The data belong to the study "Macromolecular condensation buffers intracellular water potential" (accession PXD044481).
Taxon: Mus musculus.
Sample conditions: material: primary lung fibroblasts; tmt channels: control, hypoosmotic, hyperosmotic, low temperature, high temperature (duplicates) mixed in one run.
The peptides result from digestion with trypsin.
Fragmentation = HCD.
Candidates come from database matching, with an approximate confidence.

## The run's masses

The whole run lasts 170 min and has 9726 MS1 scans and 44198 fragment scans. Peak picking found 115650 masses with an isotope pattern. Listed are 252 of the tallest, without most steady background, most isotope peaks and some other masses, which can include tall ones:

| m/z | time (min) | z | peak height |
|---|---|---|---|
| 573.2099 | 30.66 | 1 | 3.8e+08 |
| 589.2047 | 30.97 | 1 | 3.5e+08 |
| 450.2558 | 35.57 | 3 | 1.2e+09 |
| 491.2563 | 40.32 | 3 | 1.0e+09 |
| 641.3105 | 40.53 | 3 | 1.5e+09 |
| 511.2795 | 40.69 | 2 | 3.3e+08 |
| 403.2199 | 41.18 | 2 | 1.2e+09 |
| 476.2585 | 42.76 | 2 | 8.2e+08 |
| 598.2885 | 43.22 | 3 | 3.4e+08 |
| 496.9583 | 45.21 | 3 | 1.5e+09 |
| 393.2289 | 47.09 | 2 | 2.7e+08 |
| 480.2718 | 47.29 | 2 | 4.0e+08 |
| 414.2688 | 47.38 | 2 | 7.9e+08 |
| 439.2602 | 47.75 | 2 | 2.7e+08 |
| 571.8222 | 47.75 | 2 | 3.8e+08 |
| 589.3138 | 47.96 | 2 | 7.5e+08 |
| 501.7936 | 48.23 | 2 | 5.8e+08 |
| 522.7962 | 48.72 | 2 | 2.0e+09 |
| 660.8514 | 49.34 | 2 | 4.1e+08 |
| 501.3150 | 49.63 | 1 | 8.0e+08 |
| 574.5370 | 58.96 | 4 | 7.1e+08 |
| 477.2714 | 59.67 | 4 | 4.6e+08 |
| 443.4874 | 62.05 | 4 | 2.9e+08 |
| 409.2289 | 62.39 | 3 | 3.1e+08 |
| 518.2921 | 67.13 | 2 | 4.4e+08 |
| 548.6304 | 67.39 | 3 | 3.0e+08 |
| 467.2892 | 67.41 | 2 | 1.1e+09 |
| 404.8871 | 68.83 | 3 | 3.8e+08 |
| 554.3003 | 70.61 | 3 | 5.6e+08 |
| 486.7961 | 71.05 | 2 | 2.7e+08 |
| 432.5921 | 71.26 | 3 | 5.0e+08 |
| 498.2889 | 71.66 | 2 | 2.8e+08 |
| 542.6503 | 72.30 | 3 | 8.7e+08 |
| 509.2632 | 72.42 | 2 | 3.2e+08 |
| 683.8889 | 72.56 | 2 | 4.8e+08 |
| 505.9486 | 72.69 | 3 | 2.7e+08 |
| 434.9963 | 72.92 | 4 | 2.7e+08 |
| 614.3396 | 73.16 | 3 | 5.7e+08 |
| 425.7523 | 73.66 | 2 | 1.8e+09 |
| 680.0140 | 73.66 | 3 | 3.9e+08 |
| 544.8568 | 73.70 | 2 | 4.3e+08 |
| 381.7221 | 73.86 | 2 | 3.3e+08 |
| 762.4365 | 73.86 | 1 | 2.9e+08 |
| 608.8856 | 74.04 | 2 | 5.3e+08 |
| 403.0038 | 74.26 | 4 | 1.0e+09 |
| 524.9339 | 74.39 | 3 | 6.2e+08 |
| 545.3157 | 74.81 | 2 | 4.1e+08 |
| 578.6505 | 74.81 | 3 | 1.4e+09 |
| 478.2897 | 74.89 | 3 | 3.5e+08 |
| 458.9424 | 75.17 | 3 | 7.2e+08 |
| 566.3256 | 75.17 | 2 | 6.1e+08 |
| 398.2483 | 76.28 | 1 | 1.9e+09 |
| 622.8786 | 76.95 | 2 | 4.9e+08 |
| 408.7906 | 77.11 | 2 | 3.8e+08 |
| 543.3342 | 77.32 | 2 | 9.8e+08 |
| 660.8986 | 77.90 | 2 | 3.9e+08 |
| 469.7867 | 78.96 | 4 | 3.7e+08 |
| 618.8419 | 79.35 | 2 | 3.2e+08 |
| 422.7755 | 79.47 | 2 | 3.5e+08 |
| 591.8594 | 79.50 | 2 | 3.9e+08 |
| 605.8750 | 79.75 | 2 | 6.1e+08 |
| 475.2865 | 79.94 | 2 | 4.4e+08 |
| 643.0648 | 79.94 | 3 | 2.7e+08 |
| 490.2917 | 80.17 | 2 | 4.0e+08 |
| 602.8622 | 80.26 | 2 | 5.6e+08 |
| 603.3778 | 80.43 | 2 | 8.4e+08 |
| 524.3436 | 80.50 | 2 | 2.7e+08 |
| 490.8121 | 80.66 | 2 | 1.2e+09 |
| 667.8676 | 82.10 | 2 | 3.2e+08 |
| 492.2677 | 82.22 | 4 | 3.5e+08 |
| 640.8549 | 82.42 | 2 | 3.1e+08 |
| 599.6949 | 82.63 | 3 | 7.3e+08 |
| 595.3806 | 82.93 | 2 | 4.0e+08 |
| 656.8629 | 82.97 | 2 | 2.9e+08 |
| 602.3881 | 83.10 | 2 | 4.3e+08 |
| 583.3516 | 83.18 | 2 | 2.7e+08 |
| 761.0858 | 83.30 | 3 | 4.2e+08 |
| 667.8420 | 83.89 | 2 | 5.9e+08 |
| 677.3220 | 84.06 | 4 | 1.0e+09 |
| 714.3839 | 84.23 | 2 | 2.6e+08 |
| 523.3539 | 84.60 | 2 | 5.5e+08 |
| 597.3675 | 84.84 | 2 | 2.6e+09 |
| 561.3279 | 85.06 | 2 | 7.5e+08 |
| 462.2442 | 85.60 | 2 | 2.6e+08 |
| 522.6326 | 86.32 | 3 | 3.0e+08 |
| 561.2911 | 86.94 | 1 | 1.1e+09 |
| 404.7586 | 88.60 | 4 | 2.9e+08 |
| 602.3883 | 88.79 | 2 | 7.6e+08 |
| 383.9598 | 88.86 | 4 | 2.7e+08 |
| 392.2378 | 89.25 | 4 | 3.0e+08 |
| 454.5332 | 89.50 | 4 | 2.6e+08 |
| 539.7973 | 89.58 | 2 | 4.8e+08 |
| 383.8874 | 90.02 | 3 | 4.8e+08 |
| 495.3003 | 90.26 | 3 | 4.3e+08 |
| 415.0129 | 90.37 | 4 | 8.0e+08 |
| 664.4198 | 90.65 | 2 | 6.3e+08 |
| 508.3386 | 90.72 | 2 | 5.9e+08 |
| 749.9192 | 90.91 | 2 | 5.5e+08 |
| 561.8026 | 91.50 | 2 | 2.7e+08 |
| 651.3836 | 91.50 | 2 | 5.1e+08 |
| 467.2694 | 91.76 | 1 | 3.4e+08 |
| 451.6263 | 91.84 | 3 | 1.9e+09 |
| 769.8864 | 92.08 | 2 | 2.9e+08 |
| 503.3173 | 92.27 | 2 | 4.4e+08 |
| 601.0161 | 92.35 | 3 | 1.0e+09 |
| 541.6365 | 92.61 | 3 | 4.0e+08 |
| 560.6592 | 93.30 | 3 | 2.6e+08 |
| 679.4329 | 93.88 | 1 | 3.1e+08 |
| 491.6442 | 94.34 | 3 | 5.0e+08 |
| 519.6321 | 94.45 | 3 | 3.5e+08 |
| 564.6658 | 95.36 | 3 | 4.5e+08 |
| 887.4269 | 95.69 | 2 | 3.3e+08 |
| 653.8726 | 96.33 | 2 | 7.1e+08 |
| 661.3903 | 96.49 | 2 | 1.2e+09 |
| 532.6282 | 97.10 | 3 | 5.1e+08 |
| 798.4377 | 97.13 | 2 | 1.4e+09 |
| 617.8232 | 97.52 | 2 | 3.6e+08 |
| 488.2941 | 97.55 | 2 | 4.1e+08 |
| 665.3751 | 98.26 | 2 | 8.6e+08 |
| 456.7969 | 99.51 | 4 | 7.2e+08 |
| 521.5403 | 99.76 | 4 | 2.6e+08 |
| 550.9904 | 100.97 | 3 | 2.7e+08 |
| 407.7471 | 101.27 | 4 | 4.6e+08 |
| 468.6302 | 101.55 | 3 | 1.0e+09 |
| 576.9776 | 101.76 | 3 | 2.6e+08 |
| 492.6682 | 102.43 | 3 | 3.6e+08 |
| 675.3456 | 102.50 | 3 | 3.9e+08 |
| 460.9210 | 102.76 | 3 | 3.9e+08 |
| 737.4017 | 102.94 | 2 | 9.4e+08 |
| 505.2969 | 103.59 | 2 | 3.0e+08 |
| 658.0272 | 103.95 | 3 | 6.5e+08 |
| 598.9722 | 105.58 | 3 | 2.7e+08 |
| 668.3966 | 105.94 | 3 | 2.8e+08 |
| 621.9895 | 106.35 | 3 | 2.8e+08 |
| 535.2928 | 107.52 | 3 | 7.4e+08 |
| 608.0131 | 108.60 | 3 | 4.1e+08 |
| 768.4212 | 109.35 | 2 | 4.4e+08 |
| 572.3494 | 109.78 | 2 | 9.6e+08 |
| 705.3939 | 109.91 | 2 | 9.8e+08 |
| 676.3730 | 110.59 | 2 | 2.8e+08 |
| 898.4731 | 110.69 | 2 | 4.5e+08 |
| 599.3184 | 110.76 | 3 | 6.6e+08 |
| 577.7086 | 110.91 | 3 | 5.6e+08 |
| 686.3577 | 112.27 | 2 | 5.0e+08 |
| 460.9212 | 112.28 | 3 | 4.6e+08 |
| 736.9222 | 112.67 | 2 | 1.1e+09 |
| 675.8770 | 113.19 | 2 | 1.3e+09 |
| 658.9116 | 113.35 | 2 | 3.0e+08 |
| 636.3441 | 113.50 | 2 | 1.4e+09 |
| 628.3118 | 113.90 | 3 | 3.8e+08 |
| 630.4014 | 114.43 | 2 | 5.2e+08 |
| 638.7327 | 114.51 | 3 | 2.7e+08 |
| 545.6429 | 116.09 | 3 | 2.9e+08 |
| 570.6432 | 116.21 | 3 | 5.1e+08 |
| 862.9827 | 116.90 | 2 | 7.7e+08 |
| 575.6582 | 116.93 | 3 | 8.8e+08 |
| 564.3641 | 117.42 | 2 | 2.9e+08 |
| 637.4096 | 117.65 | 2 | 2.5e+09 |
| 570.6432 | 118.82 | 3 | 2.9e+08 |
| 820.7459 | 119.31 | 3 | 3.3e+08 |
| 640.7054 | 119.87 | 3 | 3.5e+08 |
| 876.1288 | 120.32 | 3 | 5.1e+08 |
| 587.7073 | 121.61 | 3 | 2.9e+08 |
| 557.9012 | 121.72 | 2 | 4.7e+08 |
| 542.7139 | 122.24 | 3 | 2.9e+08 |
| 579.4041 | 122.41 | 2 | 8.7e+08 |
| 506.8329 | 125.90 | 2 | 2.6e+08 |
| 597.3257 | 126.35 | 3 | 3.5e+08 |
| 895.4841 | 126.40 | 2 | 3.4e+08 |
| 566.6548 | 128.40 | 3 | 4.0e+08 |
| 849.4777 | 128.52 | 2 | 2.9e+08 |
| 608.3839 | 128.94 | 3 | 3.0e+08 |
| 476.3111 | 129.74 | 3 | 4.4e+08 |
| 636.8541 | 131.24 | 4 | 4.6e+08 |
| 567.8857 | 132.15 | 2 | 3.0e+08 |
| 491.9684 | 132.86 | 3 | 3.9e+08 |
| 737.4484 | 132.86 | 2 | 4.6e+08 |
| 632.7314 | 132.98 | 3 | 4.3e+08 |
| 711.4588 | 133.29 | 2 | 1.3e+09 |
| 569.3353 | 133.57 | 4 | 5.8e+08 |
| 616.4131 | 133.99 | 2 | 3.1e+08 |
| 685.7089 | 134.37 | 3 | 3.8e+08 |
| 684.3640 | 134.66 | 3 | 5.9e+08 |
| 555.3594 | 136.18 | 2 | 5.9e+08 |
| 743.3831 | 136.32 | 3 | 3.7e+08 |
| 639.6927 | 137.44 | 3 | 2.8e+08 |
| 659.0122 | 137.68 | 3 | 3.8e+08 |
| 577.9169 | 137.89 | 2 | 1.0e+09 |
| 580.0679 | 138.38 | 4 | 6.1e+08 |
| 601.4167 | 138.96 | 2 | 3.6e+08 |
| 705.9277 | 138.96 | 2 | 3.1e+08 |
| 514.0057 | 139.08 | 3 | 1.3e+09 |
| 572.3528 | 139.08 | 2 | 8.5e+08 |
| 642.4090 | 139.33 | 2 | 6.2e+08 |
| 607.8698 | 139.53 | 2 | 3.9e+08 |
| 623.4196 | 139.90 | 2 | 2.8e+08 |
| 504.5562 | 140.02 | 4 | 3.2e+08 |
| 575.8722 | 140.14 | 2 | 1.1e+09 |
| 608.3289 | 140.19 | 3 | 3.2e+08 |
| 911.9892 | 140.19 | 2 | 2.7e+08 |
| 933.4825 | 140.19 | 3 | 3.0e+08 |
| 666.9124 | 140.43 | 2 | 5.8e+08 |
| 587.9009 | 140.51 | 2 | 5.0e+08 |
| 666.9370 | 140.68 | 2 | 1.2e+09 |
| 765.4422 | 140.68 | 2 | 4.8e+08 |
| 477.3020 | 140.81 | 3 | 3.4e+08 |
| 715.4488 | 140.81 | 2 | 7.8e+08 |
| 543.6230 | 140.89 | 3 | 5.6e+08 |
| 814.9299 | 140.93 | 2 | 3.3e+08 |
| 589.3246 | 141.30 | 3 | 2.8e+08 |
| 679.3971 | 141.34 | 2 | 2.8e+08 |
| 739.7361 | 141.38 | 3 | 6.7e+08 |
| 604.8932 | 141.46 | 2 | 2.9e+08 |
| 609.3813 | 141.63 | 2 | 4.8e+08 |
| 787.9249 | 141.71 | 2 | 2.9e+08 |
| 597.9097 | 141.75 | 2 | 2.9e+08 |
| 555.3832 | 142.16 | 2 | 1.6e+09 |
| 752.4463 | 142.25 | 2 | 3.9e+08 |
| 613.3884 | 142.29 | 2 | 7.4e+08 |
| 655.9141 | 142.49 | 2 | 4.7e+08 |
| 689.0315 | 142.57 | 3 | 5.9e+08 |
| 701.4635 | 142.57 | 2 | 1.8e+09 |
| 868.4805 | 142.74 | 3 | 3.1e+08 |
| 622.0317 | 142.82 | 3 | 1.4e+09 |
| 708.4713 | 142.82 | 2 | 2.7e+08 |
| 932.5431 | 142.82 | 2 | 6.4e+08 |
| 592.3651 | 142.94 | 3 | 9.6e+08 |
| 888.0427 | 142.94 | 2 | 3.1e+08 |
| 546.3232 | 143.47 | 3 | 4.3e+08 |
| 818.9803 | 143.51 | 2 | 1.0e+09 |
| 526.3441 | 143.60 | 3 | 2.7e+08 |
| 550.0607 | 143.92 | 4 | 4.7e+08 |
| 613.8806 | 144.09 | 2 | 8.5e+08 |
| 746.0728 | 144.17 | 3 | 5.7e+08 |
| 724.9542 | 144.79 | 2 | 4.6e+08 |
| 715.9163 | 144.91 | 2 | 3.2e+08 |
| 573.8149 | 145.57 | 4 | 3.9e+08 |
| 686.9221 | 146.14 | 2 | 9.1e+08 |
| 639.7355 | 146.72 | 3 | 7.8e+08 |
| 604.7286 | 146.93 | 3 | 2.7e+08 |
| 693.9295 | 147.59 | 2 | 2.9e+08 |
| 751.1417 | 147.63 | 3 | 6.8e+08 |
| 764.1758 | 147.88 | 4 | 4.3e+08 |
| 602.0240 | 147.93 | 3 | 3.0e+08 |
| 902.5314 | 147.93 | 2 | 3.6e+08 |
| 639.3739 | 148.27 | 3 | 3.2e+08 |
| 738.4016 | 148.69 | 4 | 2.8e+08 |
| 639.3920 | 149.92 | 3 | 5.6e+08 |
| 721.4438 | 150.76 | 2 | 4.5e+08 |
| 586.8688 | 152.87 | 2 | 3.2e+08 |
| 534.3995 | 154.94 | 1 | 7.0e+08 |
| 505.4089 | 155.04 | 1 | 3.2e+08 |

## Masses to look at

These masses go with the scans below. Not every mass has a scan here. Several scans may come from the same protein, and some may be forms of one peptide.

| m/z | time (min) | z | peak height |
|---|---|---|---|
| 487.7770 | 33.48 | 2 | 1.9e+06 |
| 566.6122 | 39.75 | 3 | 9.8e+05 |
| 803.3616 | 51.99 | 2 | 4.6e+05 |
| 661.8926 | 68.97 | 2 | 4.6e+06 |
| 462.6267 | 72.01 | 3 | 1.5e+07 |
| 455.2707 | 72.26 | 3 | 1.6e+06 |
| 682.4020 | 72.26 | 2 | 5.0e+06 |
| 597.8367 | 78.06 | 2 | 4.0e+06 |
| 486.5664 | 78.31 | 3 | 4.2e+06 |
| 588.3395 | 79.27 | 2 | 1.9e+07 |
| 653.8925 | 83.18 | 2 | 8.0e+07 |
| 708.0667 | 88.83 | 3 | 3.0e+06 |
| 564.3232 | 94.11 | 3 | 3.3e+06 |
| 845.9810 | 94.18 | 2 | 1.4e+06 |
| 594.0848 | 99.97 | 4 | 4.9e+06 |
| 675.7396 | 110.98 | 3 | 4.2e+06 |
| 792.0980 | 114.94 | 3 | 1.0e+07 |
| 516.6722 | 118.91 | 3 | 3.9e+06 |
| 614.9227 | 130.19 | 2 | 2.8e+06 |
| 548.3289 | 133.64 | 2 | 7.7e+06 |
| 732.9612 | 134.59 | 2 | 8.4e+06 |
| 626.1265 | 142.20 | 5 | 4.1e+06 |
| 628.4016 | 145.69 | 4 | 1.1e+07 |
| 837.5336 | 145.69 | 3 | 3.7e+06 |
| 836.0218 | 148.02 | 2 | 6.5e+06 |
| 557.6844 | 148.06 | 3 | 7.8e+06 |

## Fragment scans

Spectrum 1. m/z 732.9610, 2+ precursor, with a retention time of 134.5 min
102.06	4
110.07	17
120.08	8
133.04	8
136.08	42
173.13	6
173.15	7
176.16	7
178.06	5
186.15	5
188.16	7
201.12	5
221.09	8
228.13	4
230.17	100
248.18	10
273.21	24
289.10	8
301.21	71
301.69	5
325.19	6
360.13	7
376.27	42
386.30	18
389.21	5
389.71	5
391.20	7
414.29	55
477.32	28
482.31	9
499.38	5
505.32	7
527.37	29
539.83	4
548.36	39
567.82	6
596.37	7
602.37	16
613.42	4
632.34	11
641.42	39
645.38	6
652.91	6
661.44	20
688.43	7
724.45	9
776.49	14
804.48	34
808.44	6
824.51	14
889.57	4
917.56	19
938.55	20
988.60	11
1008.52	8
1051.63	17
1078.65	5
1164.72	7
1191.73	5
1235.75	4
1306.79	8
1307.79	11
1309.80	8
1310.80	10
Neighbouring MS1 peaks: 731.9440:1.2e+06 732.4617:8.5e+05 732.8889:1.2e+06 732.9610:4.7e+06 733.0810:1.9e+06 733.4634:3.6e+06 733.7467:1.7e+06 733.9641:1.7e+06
Hits:
- [TMT6plex]-AILNYIATK[TMT6plex] (0.99)
Protein: Glutathione S-transferase A1 (Gsta1, P13745) (or a close relative)
Annotation: 230.17 (whole tag), 301.21 (b1), 414.29 (b2), 376.27 (y1), 136.08 (immonium Y), 548.36 (y3), 641.42 (b4), 804.48 (b5), 527.37 (b3), 477.32 (y2), 273.21 (a1), 938.55 (y6), 661.44 (y4), 917.56 (b6), 386.30 (a2), 1051.63 (y7), 824.51 (y5), 776.49 (a5), 988.60 (b7), 724.45 (prec-NH3^2+), 391.20 (internal-LNY), 1164.72 (y8), 499.38 (a3), 228.13 (internal-LN), 889.57 (a6), 613.42 (a4)

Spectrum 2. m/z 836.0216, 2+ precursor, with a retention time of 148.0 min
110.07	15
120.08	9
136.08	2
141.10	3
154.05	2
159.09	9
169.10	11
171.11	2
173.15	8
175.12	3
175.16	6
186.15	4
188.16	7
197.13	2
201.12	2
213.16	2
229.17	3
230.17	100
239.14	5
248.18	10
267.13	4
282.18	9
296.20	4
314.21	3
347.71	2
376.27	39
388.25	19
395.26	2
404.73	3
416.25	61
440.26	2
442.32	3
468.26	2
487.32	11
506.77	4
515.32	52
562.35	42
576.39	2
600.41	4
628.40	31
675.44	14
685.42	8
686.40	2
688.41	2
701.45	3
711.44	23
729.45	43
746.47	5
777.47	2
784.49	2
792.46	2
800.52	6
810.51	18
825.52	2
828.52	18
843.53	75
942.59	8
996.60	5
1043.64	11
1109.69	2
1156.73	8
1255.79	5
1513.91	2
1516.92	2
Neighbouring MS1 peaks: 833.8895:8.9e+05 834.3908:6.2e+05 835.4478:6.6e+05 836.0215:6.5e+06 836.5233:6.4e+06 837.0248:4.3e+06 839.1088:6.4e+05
Hits:
- [TMT6plex]-WVITVPAIWK[TMT6plex] (0.80)
- [TMT6plex]-WVLTVPAIWK[TMT6plex] (0.15)
The sequence fits with Ile and with Leu.
Protein: Heat shock 70 kDa protein 12A (Hspa12a, Q8K0U4) (or a close relative)
Annotation (top candidate): 230.17 (whole tag), 843.53 (y5), 416.25 (b1), 515.32 (b2), 729.45 (b4), 562.35 (y2), 376.27 (y1), 628.40 (b3), 711.44 (b4-H2O), 388.25 (a1), 828.52 (b5), 810.51 (b5-H2O), 675.44 (y3), 169.10 (internal-PA), 1043.64 (y7), 487.32 (a2), 282.18 (internal-PAI), 159.09 (immonium W), 942.59 (y6), 1156.73 (y8), 800.52 (a5), 996.60 (b7), 1255.79 (y9), 746.47 (y4), 296.20 (internal-VIT-H2O), 600.41 (a3), 701.45 (a4), 314.21 (internal-VIT), 141.10 (internal-PA-CO), 468.26 (internal-PAIW), 1109.69 (b8), 197.13 (internal-VP), 213.16 (internal-VI), 201.12 (internal-TV)

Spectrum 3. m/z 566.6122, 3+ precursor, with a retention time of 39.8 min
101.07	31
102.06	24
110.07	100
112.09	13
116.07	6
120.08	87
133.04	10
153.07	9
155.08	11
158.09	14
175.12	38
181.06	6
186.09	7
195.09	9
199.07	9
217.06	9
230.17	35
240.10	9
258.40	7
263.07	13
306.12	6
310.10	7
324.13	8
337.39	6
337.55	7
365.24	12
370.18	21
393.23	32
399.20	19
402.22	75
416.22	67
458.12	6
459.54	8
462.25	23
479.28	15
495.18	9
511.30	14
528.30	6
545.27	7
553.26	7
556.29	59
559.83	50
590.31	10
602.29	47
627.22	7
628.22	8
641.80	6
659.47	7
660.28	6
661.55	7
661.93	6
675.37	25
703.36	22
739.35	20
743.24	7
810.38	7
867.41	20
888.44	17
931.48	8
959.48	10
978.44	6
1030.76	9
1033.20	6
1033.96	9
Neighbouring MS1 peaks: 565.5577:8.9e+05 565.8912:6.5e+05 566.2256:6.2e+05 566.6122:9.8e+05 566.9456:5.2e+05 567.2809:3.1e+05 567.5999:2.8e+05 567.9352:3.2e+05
Hits:
- [TMT6plex]-GDPGFQGAHGEPGSR (0.99)
Protein: Collagen alpha-2(IV) chain (Col4a2, P08122)
Annotation: 110.07 (immonium H), 120.08 (immonium F), 402.22 (b2), 416.22 (y4), 556.29 (b4), 602.29 (y6), 175.12 (y1), 230.17 (whole tag), 101.07 (immonium Q), 675.37 (a5), 102.06 (immonium E), 703.36 (b5), 370.18 (y7^2+), 739.35 (y7), 867.41 (y9), 399.20 (y4-NH3), 888.44 (b7), 158.09 (y1-NH3), 112.09 (immonium R-NH3), 155.08 (internal-PG), 959.48 (b8), 195.09 (internal-HG), 324.13 (internal-HGE), 931.48 (a8), 810.38 (y8), 545.27 (y5), 186.09 (internal-QG), 978.44 (y10-NH3), 528.30 (a4), 641.80 (b11^2+), 306.12 (internal-HGE-H2O)

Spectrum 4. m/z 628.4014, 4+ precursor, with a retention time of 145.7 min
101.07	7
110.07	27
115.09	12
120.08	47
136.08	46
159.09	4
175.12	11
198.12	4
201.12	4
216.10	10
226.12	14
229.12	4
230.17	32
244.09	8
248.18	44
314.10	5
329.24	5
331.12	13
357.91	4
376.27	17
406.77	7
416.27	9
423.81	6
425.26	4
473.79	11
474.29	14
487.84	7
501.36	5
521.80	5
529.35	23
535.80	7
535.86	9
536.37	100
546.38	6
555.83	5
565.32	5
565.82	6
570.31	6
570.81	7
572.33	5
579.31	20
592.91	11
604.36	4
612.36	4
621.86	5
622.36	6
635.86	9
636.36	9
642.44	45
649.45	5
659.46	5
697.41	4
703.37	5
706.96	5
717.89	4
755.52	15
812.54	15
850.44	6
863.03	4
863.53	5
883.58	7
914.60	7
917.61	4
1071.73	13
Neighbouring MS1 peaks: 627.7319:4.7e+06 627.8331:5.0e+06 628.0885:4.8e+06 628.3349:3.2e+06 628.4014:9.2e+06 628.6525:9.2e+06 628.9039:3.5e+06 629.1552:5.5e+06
Hits:
- [TMT6plex]-VSILIGASQDLIPQLK[TMT6plex]K[TMT6plex] (0.99)
Protein: Catechol O-methyltransferase (Comt, O88587)
Annotation: 536.37 (y5^2+), 642.44 (b4), 230.17 (whole tag), 529.35 (b3), 376.27 (y1), 755.52 (b5), 812.54 (b6), 1071.73 (y5), 331.12 (internal-SQD), 592.91 (y6^2+), 216.10 (internal-GAS), 416.27 (b2), 883.58 (b7), 101.07 (immonium Q), 487.84 (y4^2+), 423.81 (y3^2+), 649.45 (y7^2+), 329.24 (b1), 706.96 (y8^2+), 501.36 (a3), 357.91 (y5^3+)

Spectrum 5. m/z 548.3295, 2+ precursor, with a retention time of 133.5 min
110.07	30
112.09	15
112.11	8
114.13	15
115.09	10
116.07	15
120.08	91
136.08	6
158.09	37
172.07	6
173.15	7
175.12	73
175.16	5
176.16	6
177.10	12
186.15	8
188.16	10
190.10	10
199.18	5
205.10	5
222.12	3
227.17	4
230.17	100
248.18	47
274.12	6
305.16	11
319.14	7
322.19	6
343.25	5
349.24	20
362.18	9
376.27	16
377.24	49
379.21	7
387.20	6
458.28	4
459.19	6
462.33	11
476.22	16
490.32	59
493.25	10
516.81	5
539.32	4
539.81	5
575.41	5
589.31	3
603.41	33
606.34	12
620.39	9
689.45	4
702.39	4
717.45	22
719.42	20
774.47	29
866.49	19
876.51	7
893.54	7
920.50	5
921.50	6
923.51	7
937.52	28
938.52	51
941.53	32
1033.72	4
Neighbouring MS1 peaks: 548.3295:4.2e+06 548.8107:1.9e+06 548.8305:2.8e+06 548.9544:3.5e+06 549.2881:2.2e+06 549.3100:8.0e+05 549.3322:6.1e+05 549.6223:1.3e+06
Hits:
- [TMT6plex]-FLLNGFR (0.99)
Protein: RAF proto-oncogene serine/threonine-protein kinase (Raf1, Q99N57)
Annotation: 230.17 (whole tag), 120.08 (immonium F), 175.12 (y1), 490.32 (b2), 377.24 (b1), 158.09 (y1-NH3), 603.41 (b3), 774.47 (b5), 717.45 (b4), 349.24 (a1), 719.42 (y6), 476.22 (y4-NH3), 112.09 (immonium R-NH3), 606.34 (y5), 177.10 (internal-GF-CO), 305.16 (y2-NH3), 462.33 (a2), 493.25 (y4), 362.18 (y3-NH3), 379.21 (y3), 319.14 (internal-NGF), 172.07 (internal-NG), 322.19 (y2), 205.10 (internal-GF), 539.81 (prec-NH3^2+), 575.41 (a3), 199.18 (internal-LL-CO), 539.32 (prec-H2O^2+), 702.39 (y6-NH3), 689.45 (a4), 227.17 (internal-LL), 589.31 (y5-NH3)

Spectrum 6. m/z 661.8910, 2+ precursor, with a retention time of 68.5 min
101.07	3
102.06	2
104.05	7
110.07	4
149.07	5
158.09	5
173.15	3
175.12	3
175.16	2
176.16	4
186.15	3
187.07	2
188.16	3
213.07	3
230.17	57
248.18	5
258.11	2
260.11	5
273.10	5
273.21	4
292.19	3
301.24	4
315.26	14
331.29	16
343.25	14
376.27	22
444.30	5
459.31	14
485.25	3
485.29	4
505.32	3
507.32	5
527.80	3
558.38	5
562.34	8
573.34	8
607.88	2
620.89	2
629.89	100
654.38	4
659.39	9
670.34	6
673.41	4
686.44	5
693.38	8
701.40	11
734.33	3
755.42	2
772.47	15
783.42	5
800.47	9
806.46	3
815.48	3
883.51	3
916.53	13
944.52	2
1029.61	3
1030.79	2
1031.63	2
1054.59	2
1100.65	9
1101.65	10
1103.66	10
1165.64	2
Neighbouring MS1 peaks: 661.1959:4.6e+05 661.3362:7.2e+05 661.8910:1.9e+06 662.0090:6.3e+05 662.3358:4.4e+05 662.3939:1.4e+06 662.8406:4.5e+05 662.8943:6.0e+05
Hits:
- [TMT6plex]-ITEQVM[Oxidation]K[TMT6plex] (0.99)
Protein: Glutathione peroxidase 7 (Gpx7, Q99LJ6)
Annotation: 629.89 (prec-CH4SO^2+), 230.17 (whole tag), 376.27 (y1), 772.47 (a5), 315.26 (a1), 343.25 (b1), 459.31 (y2-CH4SO), 916.53 (y6-CH4SO), 701.40 (b4), 800.47 (b5), 573.34 (b3), 104.05 (immonium M), 444.30 (b2), 558.38 (y3-CH4SO), 686.44 (y4-CH4SO), 673.41 (a4), 815.48 (y5-CH4SO), 101.07 (immonium Q), 883.51 (b6-CH4SO), 102.06 (immonium E)

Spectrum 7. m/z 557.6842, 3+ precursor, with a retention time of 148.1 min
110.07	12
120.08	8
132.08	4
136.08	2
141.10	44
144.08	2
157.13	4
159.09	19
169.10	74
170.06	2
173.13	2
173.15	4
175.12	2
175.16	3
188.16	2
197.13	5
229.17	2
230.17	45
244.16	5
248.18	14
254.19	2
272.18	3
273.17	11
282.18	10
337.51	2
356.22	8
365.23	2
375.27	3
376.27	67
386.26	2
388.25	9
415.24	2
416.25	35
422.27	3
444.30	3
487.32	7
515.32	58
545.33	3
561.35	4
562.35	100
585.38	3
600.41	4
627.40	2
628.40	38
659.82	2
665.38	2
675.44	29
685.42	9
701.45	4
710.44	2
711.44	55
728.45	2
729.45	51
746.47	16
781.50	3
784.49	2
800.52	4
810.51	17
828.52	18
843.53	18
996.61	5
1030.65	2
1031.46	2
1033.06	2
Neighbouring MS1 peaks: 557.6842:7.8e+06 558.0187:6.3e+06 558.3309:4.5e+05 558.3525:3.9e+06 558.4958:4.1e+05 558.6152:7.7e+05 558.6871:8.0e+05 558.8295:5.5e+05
Hits:
- [TMT6plex]-WVITVPAIWK[TMT6plex] (0.80)
- [TMT6plex]-WVLTVPAIWK[TMT6plex] (0.15)
The sequence fits with Ile and with Leu.
Protein: Heat shock 70 kDa protein 12A (Hspa12a, Q8K0U4) (or a close relative)
Annotation (top candidate): 562.35 (y2), 169.10 (internal-PA), 376.27 (y1), 515.32 (b2), 711.44 (b4-H2O), 729.45 (b4), 230.17 (whole tag), 141.10 (internal-PA-CO), 628.40 (b3), 416.25 (b1), 675.44 (y3), 159.09 (immonium W), 843.53 (y5), 828.52 (b5), 810.51 (b5-H2O), 746.47 (y4), 273.17 (y2-NH3^2+), 282.18 (internal-PAI), 388.25 (a1), 487.32 (a2), 996.61 (b7), 197.13 (internal-VP), 800.52 (a5), 600.41 (a3), 701.45 (a4), 545.33 (y2-NH3), 422.27 (y5^2+), 365.23 (y4-NH3^2+)

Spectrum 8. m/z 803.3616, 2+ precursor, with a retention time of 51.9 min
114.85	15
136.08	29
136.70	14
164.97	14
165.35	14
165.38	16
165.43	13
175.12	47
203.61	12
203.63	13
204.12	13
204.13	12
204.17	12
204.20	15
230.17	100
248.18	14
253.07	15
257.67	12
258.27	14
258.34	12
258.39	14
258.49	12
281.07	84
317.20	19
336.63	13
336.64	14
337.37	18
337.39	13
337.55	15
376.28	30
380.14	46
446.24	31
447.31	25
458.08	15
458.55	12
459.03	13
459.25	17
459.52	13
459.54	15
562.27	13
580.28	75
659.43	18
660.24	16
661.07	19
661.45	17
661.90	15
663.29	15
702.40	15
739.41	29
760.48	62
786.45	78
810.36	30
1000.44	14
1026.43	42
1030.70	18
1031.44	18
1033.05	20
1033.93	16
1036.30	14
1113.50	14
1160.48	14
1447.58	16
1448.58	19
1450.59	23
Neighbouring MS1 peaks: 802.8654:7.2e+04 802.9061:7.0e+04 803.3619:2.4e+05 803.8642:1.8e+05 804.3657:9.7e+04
Hits:
- [TMT6plex]-SEC[Carbamidomethyl]GFTDQNYR (0.99)
Protein: Glutathione peroxidase 7 (Gpx7, Q99LJ6)
Annotation: 230.17 (whole tag), 580.28 (y4), 175.12 (y1), 1026.43 (b7), 446.24 (b2), 810.36 (b5), 136.08 (immonium Y), 317.20 (b1), 663.29 (b4), 1160.48 (y9), 1000.44 (y8), 562.27 (y4-H2O)

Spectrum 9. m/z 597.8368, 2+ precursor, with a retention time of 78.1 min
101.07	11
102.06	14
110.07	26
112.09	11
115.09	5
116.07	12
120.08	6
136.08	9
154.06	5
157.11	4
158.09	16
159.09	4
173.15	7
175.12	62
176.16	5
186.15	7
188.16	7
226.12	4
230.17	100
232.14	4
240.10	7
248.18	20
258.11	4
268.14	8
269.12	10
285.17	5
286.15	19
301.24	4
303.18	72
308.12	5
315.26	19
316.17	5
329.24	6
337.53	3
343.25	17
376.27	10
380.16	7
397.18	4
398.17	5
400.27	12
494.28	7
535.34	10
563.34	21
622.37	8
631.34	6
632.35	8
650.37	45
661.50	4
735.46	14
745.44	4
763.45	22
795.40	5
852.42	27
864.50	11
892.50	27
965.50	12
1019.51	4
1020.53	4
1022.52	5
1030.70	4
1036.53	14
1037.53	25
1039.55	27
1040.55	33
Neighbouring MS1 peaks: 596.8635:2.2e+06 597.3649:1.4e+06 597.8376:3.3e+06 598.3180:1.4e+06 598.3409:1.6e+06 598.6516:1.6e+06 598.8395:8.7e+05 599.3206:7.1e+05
Hits:
- [TMT6plex]-LGYSLEQR (0.99)
Protein: Histone PARylation factor 1 (Hpf1, Q8CFE2)
Annotation: 230.17 (whole tag), 303.18 (y2), 175.12 (y1), 650.37 (b4), 892.50 (b6), 852.42 (y7), 763.45 (b5), 563.34 (b3), 286.15 (y2-NH3), 315.26 (a1), 343.25 (b1), 158.09 (y1-NH3), 102.06 (immonium E), 735.46 (a5), 400.27 (b2), 112.09 (immonium R-NH3), 864.50 (a6), 101.07 (immonium Q), 535.34 (a3), 136.08 (immonium Y), 622.37 (a4), 632.35 (b4-H2O), 240.10 (internal-EQ-H2O), 795.40 (y6), 285.17 (y2-H2O), 308.12 (internal-GYS), 157.11 (y1-H2O), 745.44 (b5-H2O), 258.11 (internal-EQ)

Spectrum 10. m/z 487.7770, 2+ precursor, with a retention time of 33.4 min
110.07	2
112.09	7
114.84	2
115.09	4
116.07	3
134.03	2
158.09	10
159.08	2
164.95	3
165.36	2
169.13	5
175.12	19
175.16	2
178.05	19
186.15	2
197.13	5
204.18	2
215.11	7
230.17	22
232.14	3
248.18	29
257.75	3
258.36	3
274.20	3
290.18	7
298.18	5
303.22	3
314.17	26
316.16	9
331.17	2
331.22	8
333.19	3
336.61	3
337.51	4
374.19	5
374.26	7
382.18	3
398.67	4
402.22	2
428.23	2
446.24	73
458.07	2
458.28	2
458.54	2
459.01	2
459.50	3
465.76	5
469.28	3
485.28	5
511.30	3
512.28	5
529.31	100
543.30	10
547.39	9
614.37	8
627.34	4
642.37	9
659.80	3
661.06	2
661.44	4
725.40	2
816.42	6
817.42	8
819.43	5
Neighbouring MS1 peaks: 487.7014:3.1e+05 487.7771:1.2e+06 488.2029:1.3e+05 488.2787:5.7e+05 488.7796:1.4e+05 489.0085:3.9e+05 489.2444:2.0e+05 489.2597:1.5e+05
Hits:
- [TMT6plex]-TDPVTGR (0.99)
Protein: Heterogeneous nuclear ribonucleoprotein D-like (Hnrnpdl, Q9Z130)
Annotation: 529.31 (y5), 446.24 (b2), 230.17 (whole tag), 175.12 (y1), 158.09 (y1-NH3), 543.30 (b3), 642.37 (b4), 316.16 (y3-NH3), 331.22 (b1), 614.37 (a4), 215.11 (y2-NH3), 112.09 (immonium R-NH3), 512.28 (y5-NH3), 169.13 (internal-PV-CO), 197.13 (internal-PV), 298.18 (internal-PVT), 333.19 (y3), 511.30 (y5-H2O), 232.14 (y2), 303.22 (a1), 428.23 (b2-H2O), 159.08 (internal-TG), 725.40 (b5-H2O)

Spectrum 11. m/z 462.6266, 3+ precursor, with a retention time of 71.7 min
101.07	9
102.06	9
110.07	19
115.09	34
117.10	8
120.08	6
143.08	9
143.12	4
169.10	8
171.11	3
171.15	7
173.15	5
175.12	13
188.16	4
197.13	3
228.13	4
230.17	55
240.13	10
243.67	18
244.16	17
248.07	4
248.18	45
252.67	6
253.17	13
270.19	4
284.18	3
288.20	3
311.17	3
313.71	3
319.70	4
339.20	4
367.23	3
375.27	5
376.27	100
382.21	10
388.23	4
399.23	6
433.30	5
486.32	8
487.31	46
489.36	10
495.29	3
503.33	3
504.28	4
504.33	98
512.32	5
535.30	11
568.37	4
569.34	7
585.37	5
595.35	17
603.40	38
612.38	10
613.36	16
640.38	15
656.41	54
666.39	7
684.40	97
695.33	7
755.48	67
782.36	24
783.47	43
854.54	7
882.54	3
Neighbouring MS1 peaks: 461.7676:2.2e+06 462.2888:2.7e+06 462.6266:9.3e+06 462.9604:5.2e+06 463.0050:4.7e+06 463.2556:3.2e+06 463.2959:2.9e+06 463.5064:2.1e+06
Hits:
- IRELTAVVQK[TMT6plex] (0.99)
Protein: Small ribosomal subunit protein uS3 (Rps3, P62908)
Annotation: 376.27 (y1), 504.33 (y2), 684.40 (b6), 755.48 (a7), 230.17 (whole tag), 656.41 (a6), 487.31 (y2-NH3), 783.47 (b7), 603.40 (y3), 244.16 (y2-NH3^2+), 595.35 (b5-H2O), 613.36 (b5), 253.17 (b2-NH3), 382.21 (b3-NH3), 101.07 (immonium Q), 102.06 (immonium E), 486.32 (y2-H2O), 854.54 (a8), 666.39 (b6-H2O), 399.23 (b3), 252.67 (y2^2+), 512.32 (b4), 585.37 (a5), 270.19 (b2), 143.12 (internal-AV-CO), 228.13 (internal-VQ), 495.29 (b4-NH3), 882.54 (b8), 171.11 (internal-AV)

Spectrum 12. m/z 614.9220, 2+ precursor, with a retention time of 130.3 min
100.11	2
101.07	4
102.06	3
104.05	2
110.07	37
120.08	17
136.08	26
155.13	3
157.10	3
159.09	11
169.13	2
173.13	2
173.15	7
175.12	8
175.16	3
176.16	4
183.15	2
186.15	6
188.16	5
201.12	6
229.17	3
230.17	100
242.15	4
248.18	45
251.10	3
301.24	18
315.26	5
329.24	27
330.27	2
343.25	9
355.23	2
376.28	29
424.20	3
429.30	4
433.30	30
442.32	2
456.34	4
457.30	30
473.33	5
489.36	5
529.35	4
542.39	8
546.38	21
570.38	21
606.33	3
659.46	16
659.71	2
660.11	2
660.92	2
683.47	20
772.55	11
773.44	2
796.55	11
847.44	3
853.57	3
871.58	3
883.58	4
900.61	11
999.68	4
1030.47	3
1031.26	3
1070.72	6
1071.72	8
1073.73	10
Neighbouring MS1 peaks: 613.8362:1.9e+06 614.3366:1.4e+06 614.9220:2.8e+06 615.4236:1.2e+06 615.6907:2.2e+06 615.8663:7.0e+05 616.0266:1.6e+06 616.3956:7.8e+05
Hits:
- [TMT6plex]-VQLLLGK[TMT6plex] (0.99)
Protein: DNA-directed RNA polymerase III subunit RPC4 (Polr3d, Q91WD1)
Annotation: 230.17 (whole tag), 457.30 (b2), 433.30 (y2), 376.28 (y1), 329.24 (b1), 570.38 (b3), 546.38 (y3), 683.47 (b4), 301.24 (a1), 659.46 (y4), 900.61 (y6), 772.55 (y5), 796.55 (b5), 542.39 (a3), 101.07 (immonium Q), 429.30 (a2), 883.58 (y6-NH3), 529.35 (y3-NH3), 853.57 (b6), 355.23 (internal-QLL)

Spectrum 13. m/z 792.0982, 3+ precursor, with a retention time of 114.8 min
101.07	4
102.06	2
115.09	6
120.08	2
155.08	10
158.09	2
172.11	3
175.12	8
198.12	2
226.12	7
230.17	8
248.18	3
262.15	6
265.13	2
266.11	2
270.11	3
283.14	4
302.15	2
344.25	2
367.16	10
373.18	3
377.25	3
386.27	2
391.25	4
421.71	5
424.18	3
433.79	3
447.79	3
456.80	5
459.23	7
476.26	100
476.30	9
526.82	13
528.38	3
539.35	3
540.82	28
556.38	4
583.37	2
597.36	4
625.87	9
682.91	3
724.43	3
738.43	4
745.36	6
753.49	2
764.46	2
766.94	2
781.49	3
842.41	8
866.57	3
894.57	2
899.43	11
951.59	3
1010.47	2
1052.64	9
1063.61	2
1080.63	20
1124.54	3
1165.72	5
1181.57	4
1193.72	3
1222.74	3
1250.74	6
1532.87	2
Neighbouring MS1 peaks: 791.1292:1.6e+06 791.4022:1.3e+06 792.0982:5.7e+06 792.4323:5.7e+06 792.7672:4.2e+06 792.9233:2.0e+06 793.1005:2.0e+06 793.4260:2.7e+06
Hits:
- [TMT6plex]-RGLPGALGEIGPQGPPGDPGFR (0.99)
Protein: Collagen alpha-2(IV) chain (Col4a2, P08122)
Annotation: 476.26 (y4), 540.82 (b9^2+), 1080.63 (b9), 899.43 (y9), 367.16 (internal-PPGD), 155.08 (internal-PG), 625.87 (b11^2+), 476.30 (b8^2+), 1052.64 (a9), 230.17 (whole tag), 175.12 (y1), 842.41 (y8), 459.23 (y4-NH3), 226.12 (internal-PQ), 1250.74 (b11), 745.36 (y7), 421.71 (y8^2+), 1165.72 (a10), 283.14 (internal-GPQ), 556.38 (b3), 101.07 (immonium Q), 1181.57 (y12), 391.25 (b6^2+), 738.43 (b13^2+), 597.36 (b10^2+), 447.79 (b7^2+), 951.59 (b8), 781.49 (b6), 528.38 (a3), 270.11 (internal-PGD), 424.18 (internal-PGDPG), 866.57 (a7), 1124.54 (y11), 373.18 (y7^2+), 1193.72 (b10), 1222.74 (a11), 539.35 (b3-NH3), 120.08 (immonium F), 1063.61 (b9-NH3), 764.46 (b6-NH3), 753.49 (a6), 386.27 (b1), 766.94 (b14^2+), 198.12 (internal-PQ-CO), 158.09 (y1-NH3), 1532.87 (b14), 302.15 (internal-PGF), 1010.47 (y10-NH3), 102.06 (immonium E), 894.57 (b7)

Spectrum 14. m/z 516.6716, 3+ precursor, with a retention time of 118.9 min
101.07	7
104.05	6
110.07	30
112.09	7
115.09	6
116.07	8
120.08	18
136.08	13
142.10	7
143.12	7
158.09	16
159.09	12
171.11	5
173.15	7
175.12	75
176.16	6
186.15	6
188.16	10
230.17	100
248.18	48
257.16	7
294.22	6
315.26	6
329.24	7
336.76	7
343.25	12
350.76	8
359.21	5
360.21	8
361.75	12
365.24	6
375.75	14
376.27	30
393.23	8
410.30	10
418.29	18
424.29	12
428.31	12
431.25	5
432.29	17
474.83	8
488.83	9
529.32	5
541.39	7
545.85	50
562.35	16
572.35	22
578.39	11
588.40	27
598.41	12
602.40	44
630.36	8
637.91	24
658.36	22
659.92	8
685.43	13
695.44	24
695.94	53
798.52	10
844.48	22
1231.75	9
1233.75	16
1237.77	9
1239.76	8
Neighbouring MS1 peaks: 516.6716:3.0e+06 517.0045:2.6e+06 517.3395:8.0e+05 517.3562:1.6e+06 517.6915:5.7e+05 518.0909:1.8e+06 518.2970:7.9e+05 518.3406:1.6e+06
Hits:
- [TMT6plex]-YK[TMT6plex]LLGGLAVR (0.99)
Protein: Small ribosomal subunit protein uS3 (Rps3, P62908)
Annotation: 230.17 (whole tag), 175.12 (y1), 545.85 (b6^2+), 602.40 (b7^2+), 637.91 (b8^2+), 572.35 (y6), 432.29 (b3^2+), 158.09 (y1-NH3), 375.75 (b2^2+), 685.43 (y7), 136.08 (immonium Y), 578.39 (y9^2+), 798.52 (y8), 488.83 (b4^2+), 393.23 (b1), 257.16 (y2-NH3), 112.09 (immonium R-NH3), 365.24 (a1)

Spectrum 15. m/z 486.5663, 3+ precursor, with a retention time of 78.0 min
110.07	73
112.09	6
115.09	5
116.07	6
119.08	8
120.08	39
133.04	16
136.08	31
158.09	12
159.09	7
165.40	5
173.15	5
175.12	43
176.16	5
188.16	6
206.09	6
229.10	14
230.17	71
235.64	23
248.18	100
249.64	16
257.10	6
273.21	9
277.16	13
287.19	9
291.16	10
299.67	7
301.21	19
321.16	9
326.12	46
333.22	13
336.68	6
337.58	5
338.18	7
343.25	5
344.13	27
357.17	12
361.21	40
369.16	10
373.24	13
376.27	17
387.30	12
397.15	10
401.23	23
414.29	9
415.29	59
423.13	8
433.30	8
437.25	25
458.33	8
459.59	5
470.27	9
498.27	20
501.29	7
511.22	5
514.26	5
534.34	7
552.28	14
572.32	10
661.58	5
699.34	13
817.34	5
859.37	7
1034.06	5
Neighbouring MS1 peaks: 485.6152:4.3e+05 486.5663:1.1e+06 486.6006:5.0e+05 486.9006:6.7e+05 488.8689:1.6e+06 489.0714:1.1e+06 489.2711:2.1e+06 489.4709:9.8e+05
Hits:
- [TMT6plex]-MHTC[Carbamidomethyl]FDVYR (0.99)
Protein: Exostosin-2 (Ext2, P70428)
Annotation: 110.07 (immonium H), 230.17 (whole tag), 175.12 (y1), 361.21 (b1), 120.08 (immonium F), 136.08 (immonium Y), 437.25 (y3), 498.27 (b2), 133.04 (immonium C(cam)), 249.64 (b2^2+), 552.28 (y4), 699.34 (y5), 333.22 (a1), 158.09 (y1-NH3), 291.16 (b3-H2O^2+), 321.16 (y2-NH3), 470.27 (a2), 423.13 (internal-C[Carbamidomethyl]FD), 859.37 (y6), 338.18 (y2), 112.09 (immonium R-NH3), 511.22 (b6^2+)

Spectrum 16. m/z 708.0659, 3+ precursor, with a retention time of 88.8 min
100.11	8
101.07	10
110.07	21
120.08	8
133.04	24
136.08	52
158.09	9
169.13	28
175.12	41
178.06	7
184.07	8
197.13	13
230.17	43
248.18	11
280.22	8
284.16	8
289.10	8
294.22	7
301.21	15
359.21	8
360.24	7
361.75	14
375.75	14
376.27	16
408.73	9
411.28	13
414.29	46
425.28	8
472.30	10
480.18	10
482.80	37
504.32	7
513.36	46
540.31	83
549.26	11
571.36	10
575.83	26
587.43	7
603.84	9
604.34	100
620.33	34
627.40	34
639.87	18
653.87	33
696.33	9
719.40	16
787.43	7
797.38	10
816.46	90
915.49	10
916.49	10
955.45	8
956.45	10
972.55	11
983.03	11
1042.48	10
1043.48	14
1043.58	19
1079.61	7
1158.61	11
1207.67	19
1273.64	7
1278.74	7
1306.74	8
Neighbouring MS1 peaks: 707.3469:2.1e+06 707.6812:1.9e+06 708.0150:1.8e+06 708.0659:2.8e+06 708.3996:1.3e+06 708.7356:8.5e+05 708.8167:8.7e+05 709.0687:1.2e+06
Hits:
- [TMT6plex]-K[TMT6plex]YVDDAGVPVSSAISR (0.99)
Protein: Exostosin-2 (Ext2, P70428)
Annotation: 604.34 (b7^2+), 816.46 (y8), 540.31 (b5^2+), 136.08 (immonium Y), 230.17 (whole tag), 175.12 (y1), 482.80 (b4^2+), 620.33 (y6), 653.87 (b8^2+), 169.13 (internal-VP-CO), 575.83 (b6^2+), 1207.67 (b7), 1043.58 (y11), 719.40 (y7), 375.75 (b2^2+), 197.13 (internal-VP), 972.55 (y10), 1158.61 (y12), 158.09 (y1-NH3), 408.73 (y8^2+), 425.28 (b3^2+), 1306.74 (b8), 284.16 (internal-PVS), 1273.64 (y13), 1278.74 (a8), 1079.61 (b5), 587.43 (b1), 294.22 (b1^2+)
Likely also present: [TMT6plex]-ALVNC[Carbamidomethyl]QYSSATFSTGER [z=3] - 414.29 (b2), 513.36 (b3), 549.26 (y5), 627.40 (b4), 696.33 (y6), 787.43 (b5), 797.38 (y7), 915.49 (b6), 955.45 (y9), 1042.48 (y10)

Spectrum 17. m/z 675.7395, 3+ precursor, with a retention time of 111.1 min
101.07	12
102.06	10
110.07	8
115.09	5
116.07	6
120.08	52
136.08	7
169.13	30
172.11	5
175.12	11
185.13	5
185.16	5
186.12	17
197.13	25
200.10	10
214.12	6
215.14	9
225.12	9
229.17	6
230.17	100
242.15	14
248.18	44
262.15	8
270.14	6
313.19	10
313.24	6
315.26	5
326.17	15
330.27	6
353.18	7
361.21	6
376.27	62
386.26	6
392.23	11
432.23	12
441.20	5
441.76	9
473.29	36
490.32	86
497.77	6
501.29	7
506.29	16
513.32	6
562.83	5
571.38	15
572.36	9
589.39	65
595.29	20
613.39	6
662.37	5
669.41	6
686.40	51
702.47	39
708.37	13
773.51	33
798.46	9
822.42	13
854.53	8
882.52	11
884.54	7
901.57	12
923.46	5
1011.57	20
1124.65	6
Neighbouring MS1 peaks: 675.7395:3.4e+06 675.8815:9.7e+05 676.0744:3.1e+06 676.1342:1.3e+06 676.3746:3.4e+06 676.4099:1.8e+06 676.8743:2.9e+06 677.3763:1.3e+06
Hits:
- NVK[TMT6plex]DPVEIQALVNK[TMT6plex] (0.99)
Protein: LYR motif-containing protein 4 (Lyrm4, Q8K215)
Annotation: 230.17 (whole tag), 490.32 (y2), 589.39 (y3), 376.27 (y1), 686.40 (b4), 702.47 (y4), 473.29 (y2-NH3), 773.51 (y5), 169.13 (internal-PV-CO), 197.13 (internal-PV), 1011.57 (b7), 186.12 (a2), 506.29 (b7^2+), 326.17 (internal-PVE), 571.38 (b3), 242.15 (internal-IQ), 901.57 (y6), 101.07 (immonium Q), 392.23 (b5^2+), 882.52 (b6), 313.19 (internal-IQA), 200.10 (internal-QA), 102.06 (immonium E), 441.76 (b6^2+), 572.36 (internal-VK[TMT6plex]D), 854.53 (a6), 884.54 (y6-NH3), 669.41 (internal-VK[TMT6plex]DP), 214.12 (b2), 1124.65 (b8), 497.77 (b7-NH3^2+), 172.11 (internal-QA-CO), 441.20 (internal-DPVE), 185.13 (internal-AL), 562.83 (b8^2+), 662.37 (b10^2+)

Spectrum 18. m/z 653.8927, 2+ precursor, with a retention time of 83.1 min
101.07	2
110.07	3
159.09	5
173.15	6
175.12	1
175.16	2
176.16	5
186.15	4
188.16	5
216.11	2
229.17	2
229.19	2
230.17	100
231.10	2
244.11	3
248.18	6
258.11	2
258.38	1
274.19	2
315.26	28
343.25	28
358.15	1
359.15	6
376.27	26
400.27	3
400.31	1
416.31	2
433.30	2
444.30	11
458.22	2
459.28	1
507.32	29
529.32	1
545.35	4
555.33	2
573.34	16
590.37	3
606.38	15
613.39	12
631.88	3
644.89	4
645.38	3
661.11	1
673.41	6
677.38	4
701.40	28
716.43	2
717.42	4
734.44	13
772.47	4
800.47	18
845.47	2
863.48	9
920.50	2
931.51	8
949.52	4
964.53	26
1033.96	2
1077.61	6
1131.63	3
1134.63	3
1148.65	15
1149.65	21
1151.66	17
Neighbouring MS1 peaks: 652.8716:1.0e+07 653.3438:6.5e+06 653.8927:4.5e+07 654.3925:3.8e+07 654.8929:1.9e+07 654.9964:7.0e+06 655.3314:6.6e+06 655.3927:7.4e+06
Against scan 6, this peptide measures about 16.00 Da lighter. Shared peaks include scan 6's b1, b2, b3, b4, b5 and y1.
Hits:
- [TMT6plex]-ITEQVMK[TMT6plex] (0.99)
Protein: Glutathione peroxidase 7 (Gpx7, Q99LJ6)
Annotation: 230.17 (whole tag), 507.32 (y2), 343.25 (b1), 701.40 (b4), 315.26 (a1), 376.27 (y1), 964.53 (y6), 800.47 (b5), 573.34 (b3), 606.38 (y3), 734.44 (y4), 444.30 (b2), 863.48 (y5), 931.51 (b6), 359.15 (internal-TEQ), 673.41 (a4), 545.35 (a3), 772.47 (a5), 717.42 (y4-NH3), 644.89 (prec-H2O^2+), 645.38 (prec-NH3^2+), 101.07 (immonium Q), 458.22 (internal-TEQV), 231.10 (internal-TE), 845.47 (y5-H2O), 716.43 (y4-H2O), 555.33 (b3-H2O), 258.11 (internal-EQ), 416.31 (a2)

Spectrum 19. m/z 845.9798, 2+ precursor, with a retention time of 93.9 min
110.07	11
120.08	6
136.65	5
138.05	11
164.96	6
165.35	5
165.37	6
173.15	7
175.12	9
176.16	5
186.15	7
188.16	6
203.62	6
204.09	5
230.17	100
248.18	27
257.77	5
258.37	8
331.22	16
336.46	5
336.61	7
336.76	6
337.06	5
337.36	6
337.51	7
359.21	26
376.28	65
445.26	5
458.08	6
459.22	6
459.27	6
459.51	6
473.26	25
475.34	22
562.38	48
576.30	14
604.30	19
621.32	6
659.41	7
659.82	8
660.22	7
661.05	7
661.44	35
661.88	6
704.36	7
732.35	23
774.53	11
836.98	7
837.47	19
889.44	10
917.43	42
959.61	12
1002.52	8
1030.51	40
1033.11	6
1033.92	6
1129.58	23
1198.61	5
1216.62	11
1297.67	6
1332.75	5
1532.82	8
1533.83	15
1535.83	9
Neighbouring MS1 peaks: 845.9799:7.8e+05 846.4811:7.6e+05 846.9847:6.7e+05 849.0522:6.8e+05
Hits:
- [TMT6plex]-ENMQNAIVSVK[TMT6plex] (0.99)
Protein: Inactive phospholipase C-like protein 1 (Plcl1, Q3USB7)
Annotation: 230.17 (whole tag), 376.28 (y1), 562.38 (y3), 917.43 (b6), 1030.51 (b7), 661.44 (y4), 359.21 (b1), 473.26 (b2), 1129.58 (b8), 732.35 (b4), 475.34 (y2), 604.30 (b3), 837.47 (prec-NH3^2+), 331.22 (a1), 576.30 (a3), 959.61 (y7), 774.53 (y5), 1216.62 (b9), 889.44 (a6), 1002.52 (a7), 704.36 (a4), 836.98 (prec-H2O^2+), 1297.67 (b10-H2O), 1198.61 (b9-H2O), 445.26 (a2), 1332.75 (y10)

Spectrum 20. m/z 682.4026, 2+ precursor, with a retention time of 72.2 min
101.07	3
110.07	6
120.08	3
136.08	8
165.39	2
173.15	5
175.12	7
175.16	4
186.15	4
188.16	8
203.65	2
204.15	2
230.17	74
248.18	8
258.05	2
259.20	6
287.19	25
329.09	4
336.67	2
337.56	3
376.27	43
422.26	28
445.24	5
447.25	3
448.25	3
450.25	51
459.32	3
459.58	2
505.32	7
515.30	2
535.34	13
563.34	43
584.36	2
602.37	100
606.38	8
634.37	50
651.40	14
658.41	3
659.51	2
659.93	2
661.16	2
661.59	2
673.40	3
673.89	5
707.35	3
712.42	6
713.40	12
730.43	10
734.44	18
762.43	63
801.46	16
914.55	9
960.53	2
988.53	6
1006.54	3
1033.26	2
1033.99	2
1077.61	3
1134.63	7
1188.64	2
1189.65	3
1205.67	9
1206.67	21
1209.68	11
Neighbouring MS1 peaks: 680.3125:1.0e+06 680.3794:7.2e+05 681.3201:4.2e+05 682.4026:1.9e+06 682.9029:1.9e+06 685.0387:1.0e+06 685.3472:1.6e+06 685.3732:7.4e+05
Hits:
- [TMT6plex]-GYLAQPEK[TMT6plex] (0.99)
Protein: NAD-capped RNA hydrolase NUDT12 (Nudt12, Q9DCN1)
Annotation: 602.37 (y3), 230.17 (whole tag), 762.43 (b5), 450.25 (b2), 634.37 (b4), 563.34 (b3), 376.27 (y1), 422.26 (a2), 287.19 (b1), 734.44 (a5), 801.46 (y5), 535.34 (a3), 713.40 (y4-NH3), 730.43 (y4), 914.55 (y6), 606.38 (a4), 136.08 (immonium Y), 505.32 (y2), 712.42 (y4-H2O), 988.53 (b7), 259.20 (a1), 673.89 (prec-NH3^2+), 1077.61 (y7), 101.07 (immonium Q), 673.40 (prec-H2O^2+), 960.53 (a7), 584.36 (y3-H2O)

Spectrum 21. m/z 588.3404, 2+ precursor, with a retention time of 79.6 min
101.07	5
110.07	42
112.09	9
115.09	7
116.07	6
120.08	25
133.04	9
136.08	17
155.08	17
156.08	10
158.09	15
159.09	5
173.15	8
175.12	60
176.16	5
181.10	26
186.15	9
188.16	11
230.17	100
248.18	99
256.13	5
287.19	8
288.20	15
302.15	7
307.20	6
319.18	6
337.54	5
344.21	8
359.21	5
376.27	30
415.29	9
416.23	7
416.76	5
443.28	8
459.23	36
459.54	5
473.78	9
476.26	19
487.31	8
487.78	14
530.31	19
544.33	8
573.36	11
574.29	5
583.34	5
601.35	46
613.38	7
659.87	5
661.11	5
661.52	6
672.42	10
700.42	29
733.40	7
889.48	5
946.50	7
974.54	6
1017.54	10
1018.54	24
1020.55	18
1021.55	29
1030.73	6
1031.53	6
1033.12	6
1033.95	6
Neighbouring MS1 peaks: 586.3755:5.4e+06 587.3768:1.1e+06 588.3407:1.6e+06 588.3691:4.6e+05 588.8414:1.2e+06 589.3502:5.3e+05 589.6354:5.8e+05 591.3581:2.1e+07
Hits:
- [TMT6plex]-GGVSAVPGFR (0.99)
Protein: Collagen alpha-2(IV) chain (Col4a2, P08122)
Annotation: 230.17 (whole tag), 175.12 (y1), 601.35 (b5), 459.23 (y4-NH3), 700.42 (b6), 120.08 (immonium F), 476.26 (y4), 530.31 (b4), 158.09 (y1-NH3), 573.36 (a5), 672.42 (a6), 112.09 (immonium R-NH3), 415.29 (a3), 344.21 (b2), 443.28 (b3), 287.19 (b1), 302.15 (internal-PGF), 733.40 (y7), 583.34 (b5-H2O), 889.48 (y9)

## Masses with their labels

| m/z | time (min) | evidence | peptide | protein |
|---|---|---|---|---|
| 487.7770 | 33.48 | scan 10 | [TMT6plex]-TDPVTGR | Hnrnpdl |
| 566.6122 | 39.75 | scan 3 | [TMT6plex]-GDPGFQGAHGEPGSR | Col4a2 |
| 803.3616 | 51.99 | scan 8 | [TMT6plex]-SEC[Carbamidomethyl]GFTDQNYR | Gpx7 |
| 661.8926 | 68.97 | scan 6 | [TMT6plex]-ITEQVM[Oxidation]K[TMT6plex] | Gpx7 |
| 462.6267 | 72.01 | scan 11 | IRELTAVVQK[TMT6plex] | Rps3 |
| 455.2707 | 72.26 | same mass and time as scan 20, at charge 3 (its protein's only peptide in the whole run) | [TMT6plex]-GYLAQPEK[TMT6plex] | Nudt12 (rests on one peptide) |
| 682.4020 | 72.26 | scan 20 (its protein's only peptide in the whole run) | [TMT6plex]-GYLAQPEK[TMT6plex] | Nudt12 (rests on one peptide) |
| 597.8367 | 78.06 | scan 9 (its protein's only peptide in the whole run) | [TMT6plex]-LGYSLEQR | Hpf1 (rests on one peptide) |
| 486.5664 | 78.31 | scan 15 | [TMT6plex]-MHTC[Carbamidomethyl]FDVYR | Ext2 |
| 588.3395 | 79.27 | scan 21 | [TMT6plex]-GGVSAVPGFR | Col4a2 |
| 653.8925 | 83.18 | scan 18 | [TMT6plex]-ITEQVMK[TMT6plex] | Gpx7 |
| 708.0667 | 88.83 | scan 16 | [TMT6plex]-K[TMT6plex]YVDDAGVPVSSAISR | Ext2 |
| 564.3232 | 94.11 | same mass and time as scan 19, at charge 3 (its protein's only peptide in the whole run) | [TMT6plex]-ENMQNAIVSVK[TMT6plex] | Plcl1 (rests on one peptide) |
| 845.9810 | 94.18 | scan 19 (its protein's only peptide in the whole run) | [TMT6plex]-ENMQNAIVSVK[TMT6plex] | Plcl1 (rests on one peptide) |
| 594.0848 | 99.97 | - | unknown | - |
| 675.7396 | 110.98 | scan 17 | NVK[TMT6plex]DPVEIQALVNK[TMT6plex] | Lyrm4 |
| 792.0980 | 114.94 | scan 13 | [TMT6plex]-RGLPGALGEIGPQGPPGDPGFR | Col4a2 |
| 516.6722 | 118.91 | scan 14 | [TMT6plex]-YK[TMT6plex]LLGGLAVR | Rps3 |
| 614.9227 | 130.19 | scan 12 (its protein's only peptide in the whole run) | [TMT6plex]-VQLLLGK[TMT6plex] | Polr3d (rests on one peptide) |
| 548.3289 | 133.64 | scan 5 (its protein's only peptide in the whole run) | [TMT6plex]-FLLNGFR | Raf1 (rests on one peptide) |
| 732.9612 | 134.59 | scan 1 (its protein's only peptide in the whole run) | [TMT6plex]-AILNYIATK[TMT6plex] | Gsta1 (or a close relative) (rests on one peptide) |
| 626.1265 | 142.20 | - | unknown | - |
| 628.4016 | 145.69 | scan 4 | [TMT6plex]-VSILIGASQDLIPQLK[TMT6plex]K[TMT6plex] | Comt |
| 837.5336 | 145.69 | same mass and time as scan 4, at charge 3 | [TMT6plex]-VSILIGASQDLIPQLK[TMT6plex]K[TMT6plex] | Comt |
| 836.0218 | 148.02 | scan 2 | [TMT6plex]-WVITVPAIWK[TMT6plex] (I or L uncertain) | Hspa12a (or a close relative) |
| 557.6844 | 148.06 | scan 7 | [TMT6plex]-WVITVPAIWK[TMT6plex] (I or L uncertain) | Hspa12a (or a close relative) |

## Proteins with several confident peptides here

- Scans 3, 13 and 21: 3 peptides of Collagen alpha-2(IV) chain (Col4a2, P08122). These scans cover residues 361-375, 1405-1426 and 1438-1447 of its 1707 residues.
- Scans 6, 8 and 18: 2 peptides of Glutathione peroxidase 7 (Gpx7, Q99LJ6). These scans cover residues 54-64 and 171-177 of its 186 residues.
- Scans 11 and 14: 2 peptides of Small ribosomal subunit protein uS3 (Rps3, P62908). These scans cover residues 66-75 and 107-116 of its 243 residues.
- Scans 15 and 16: 2 peptides of Exostosin-2 (Ext2, P70428). These scans cover residues 87-95 and 113-128 of its 718 residues.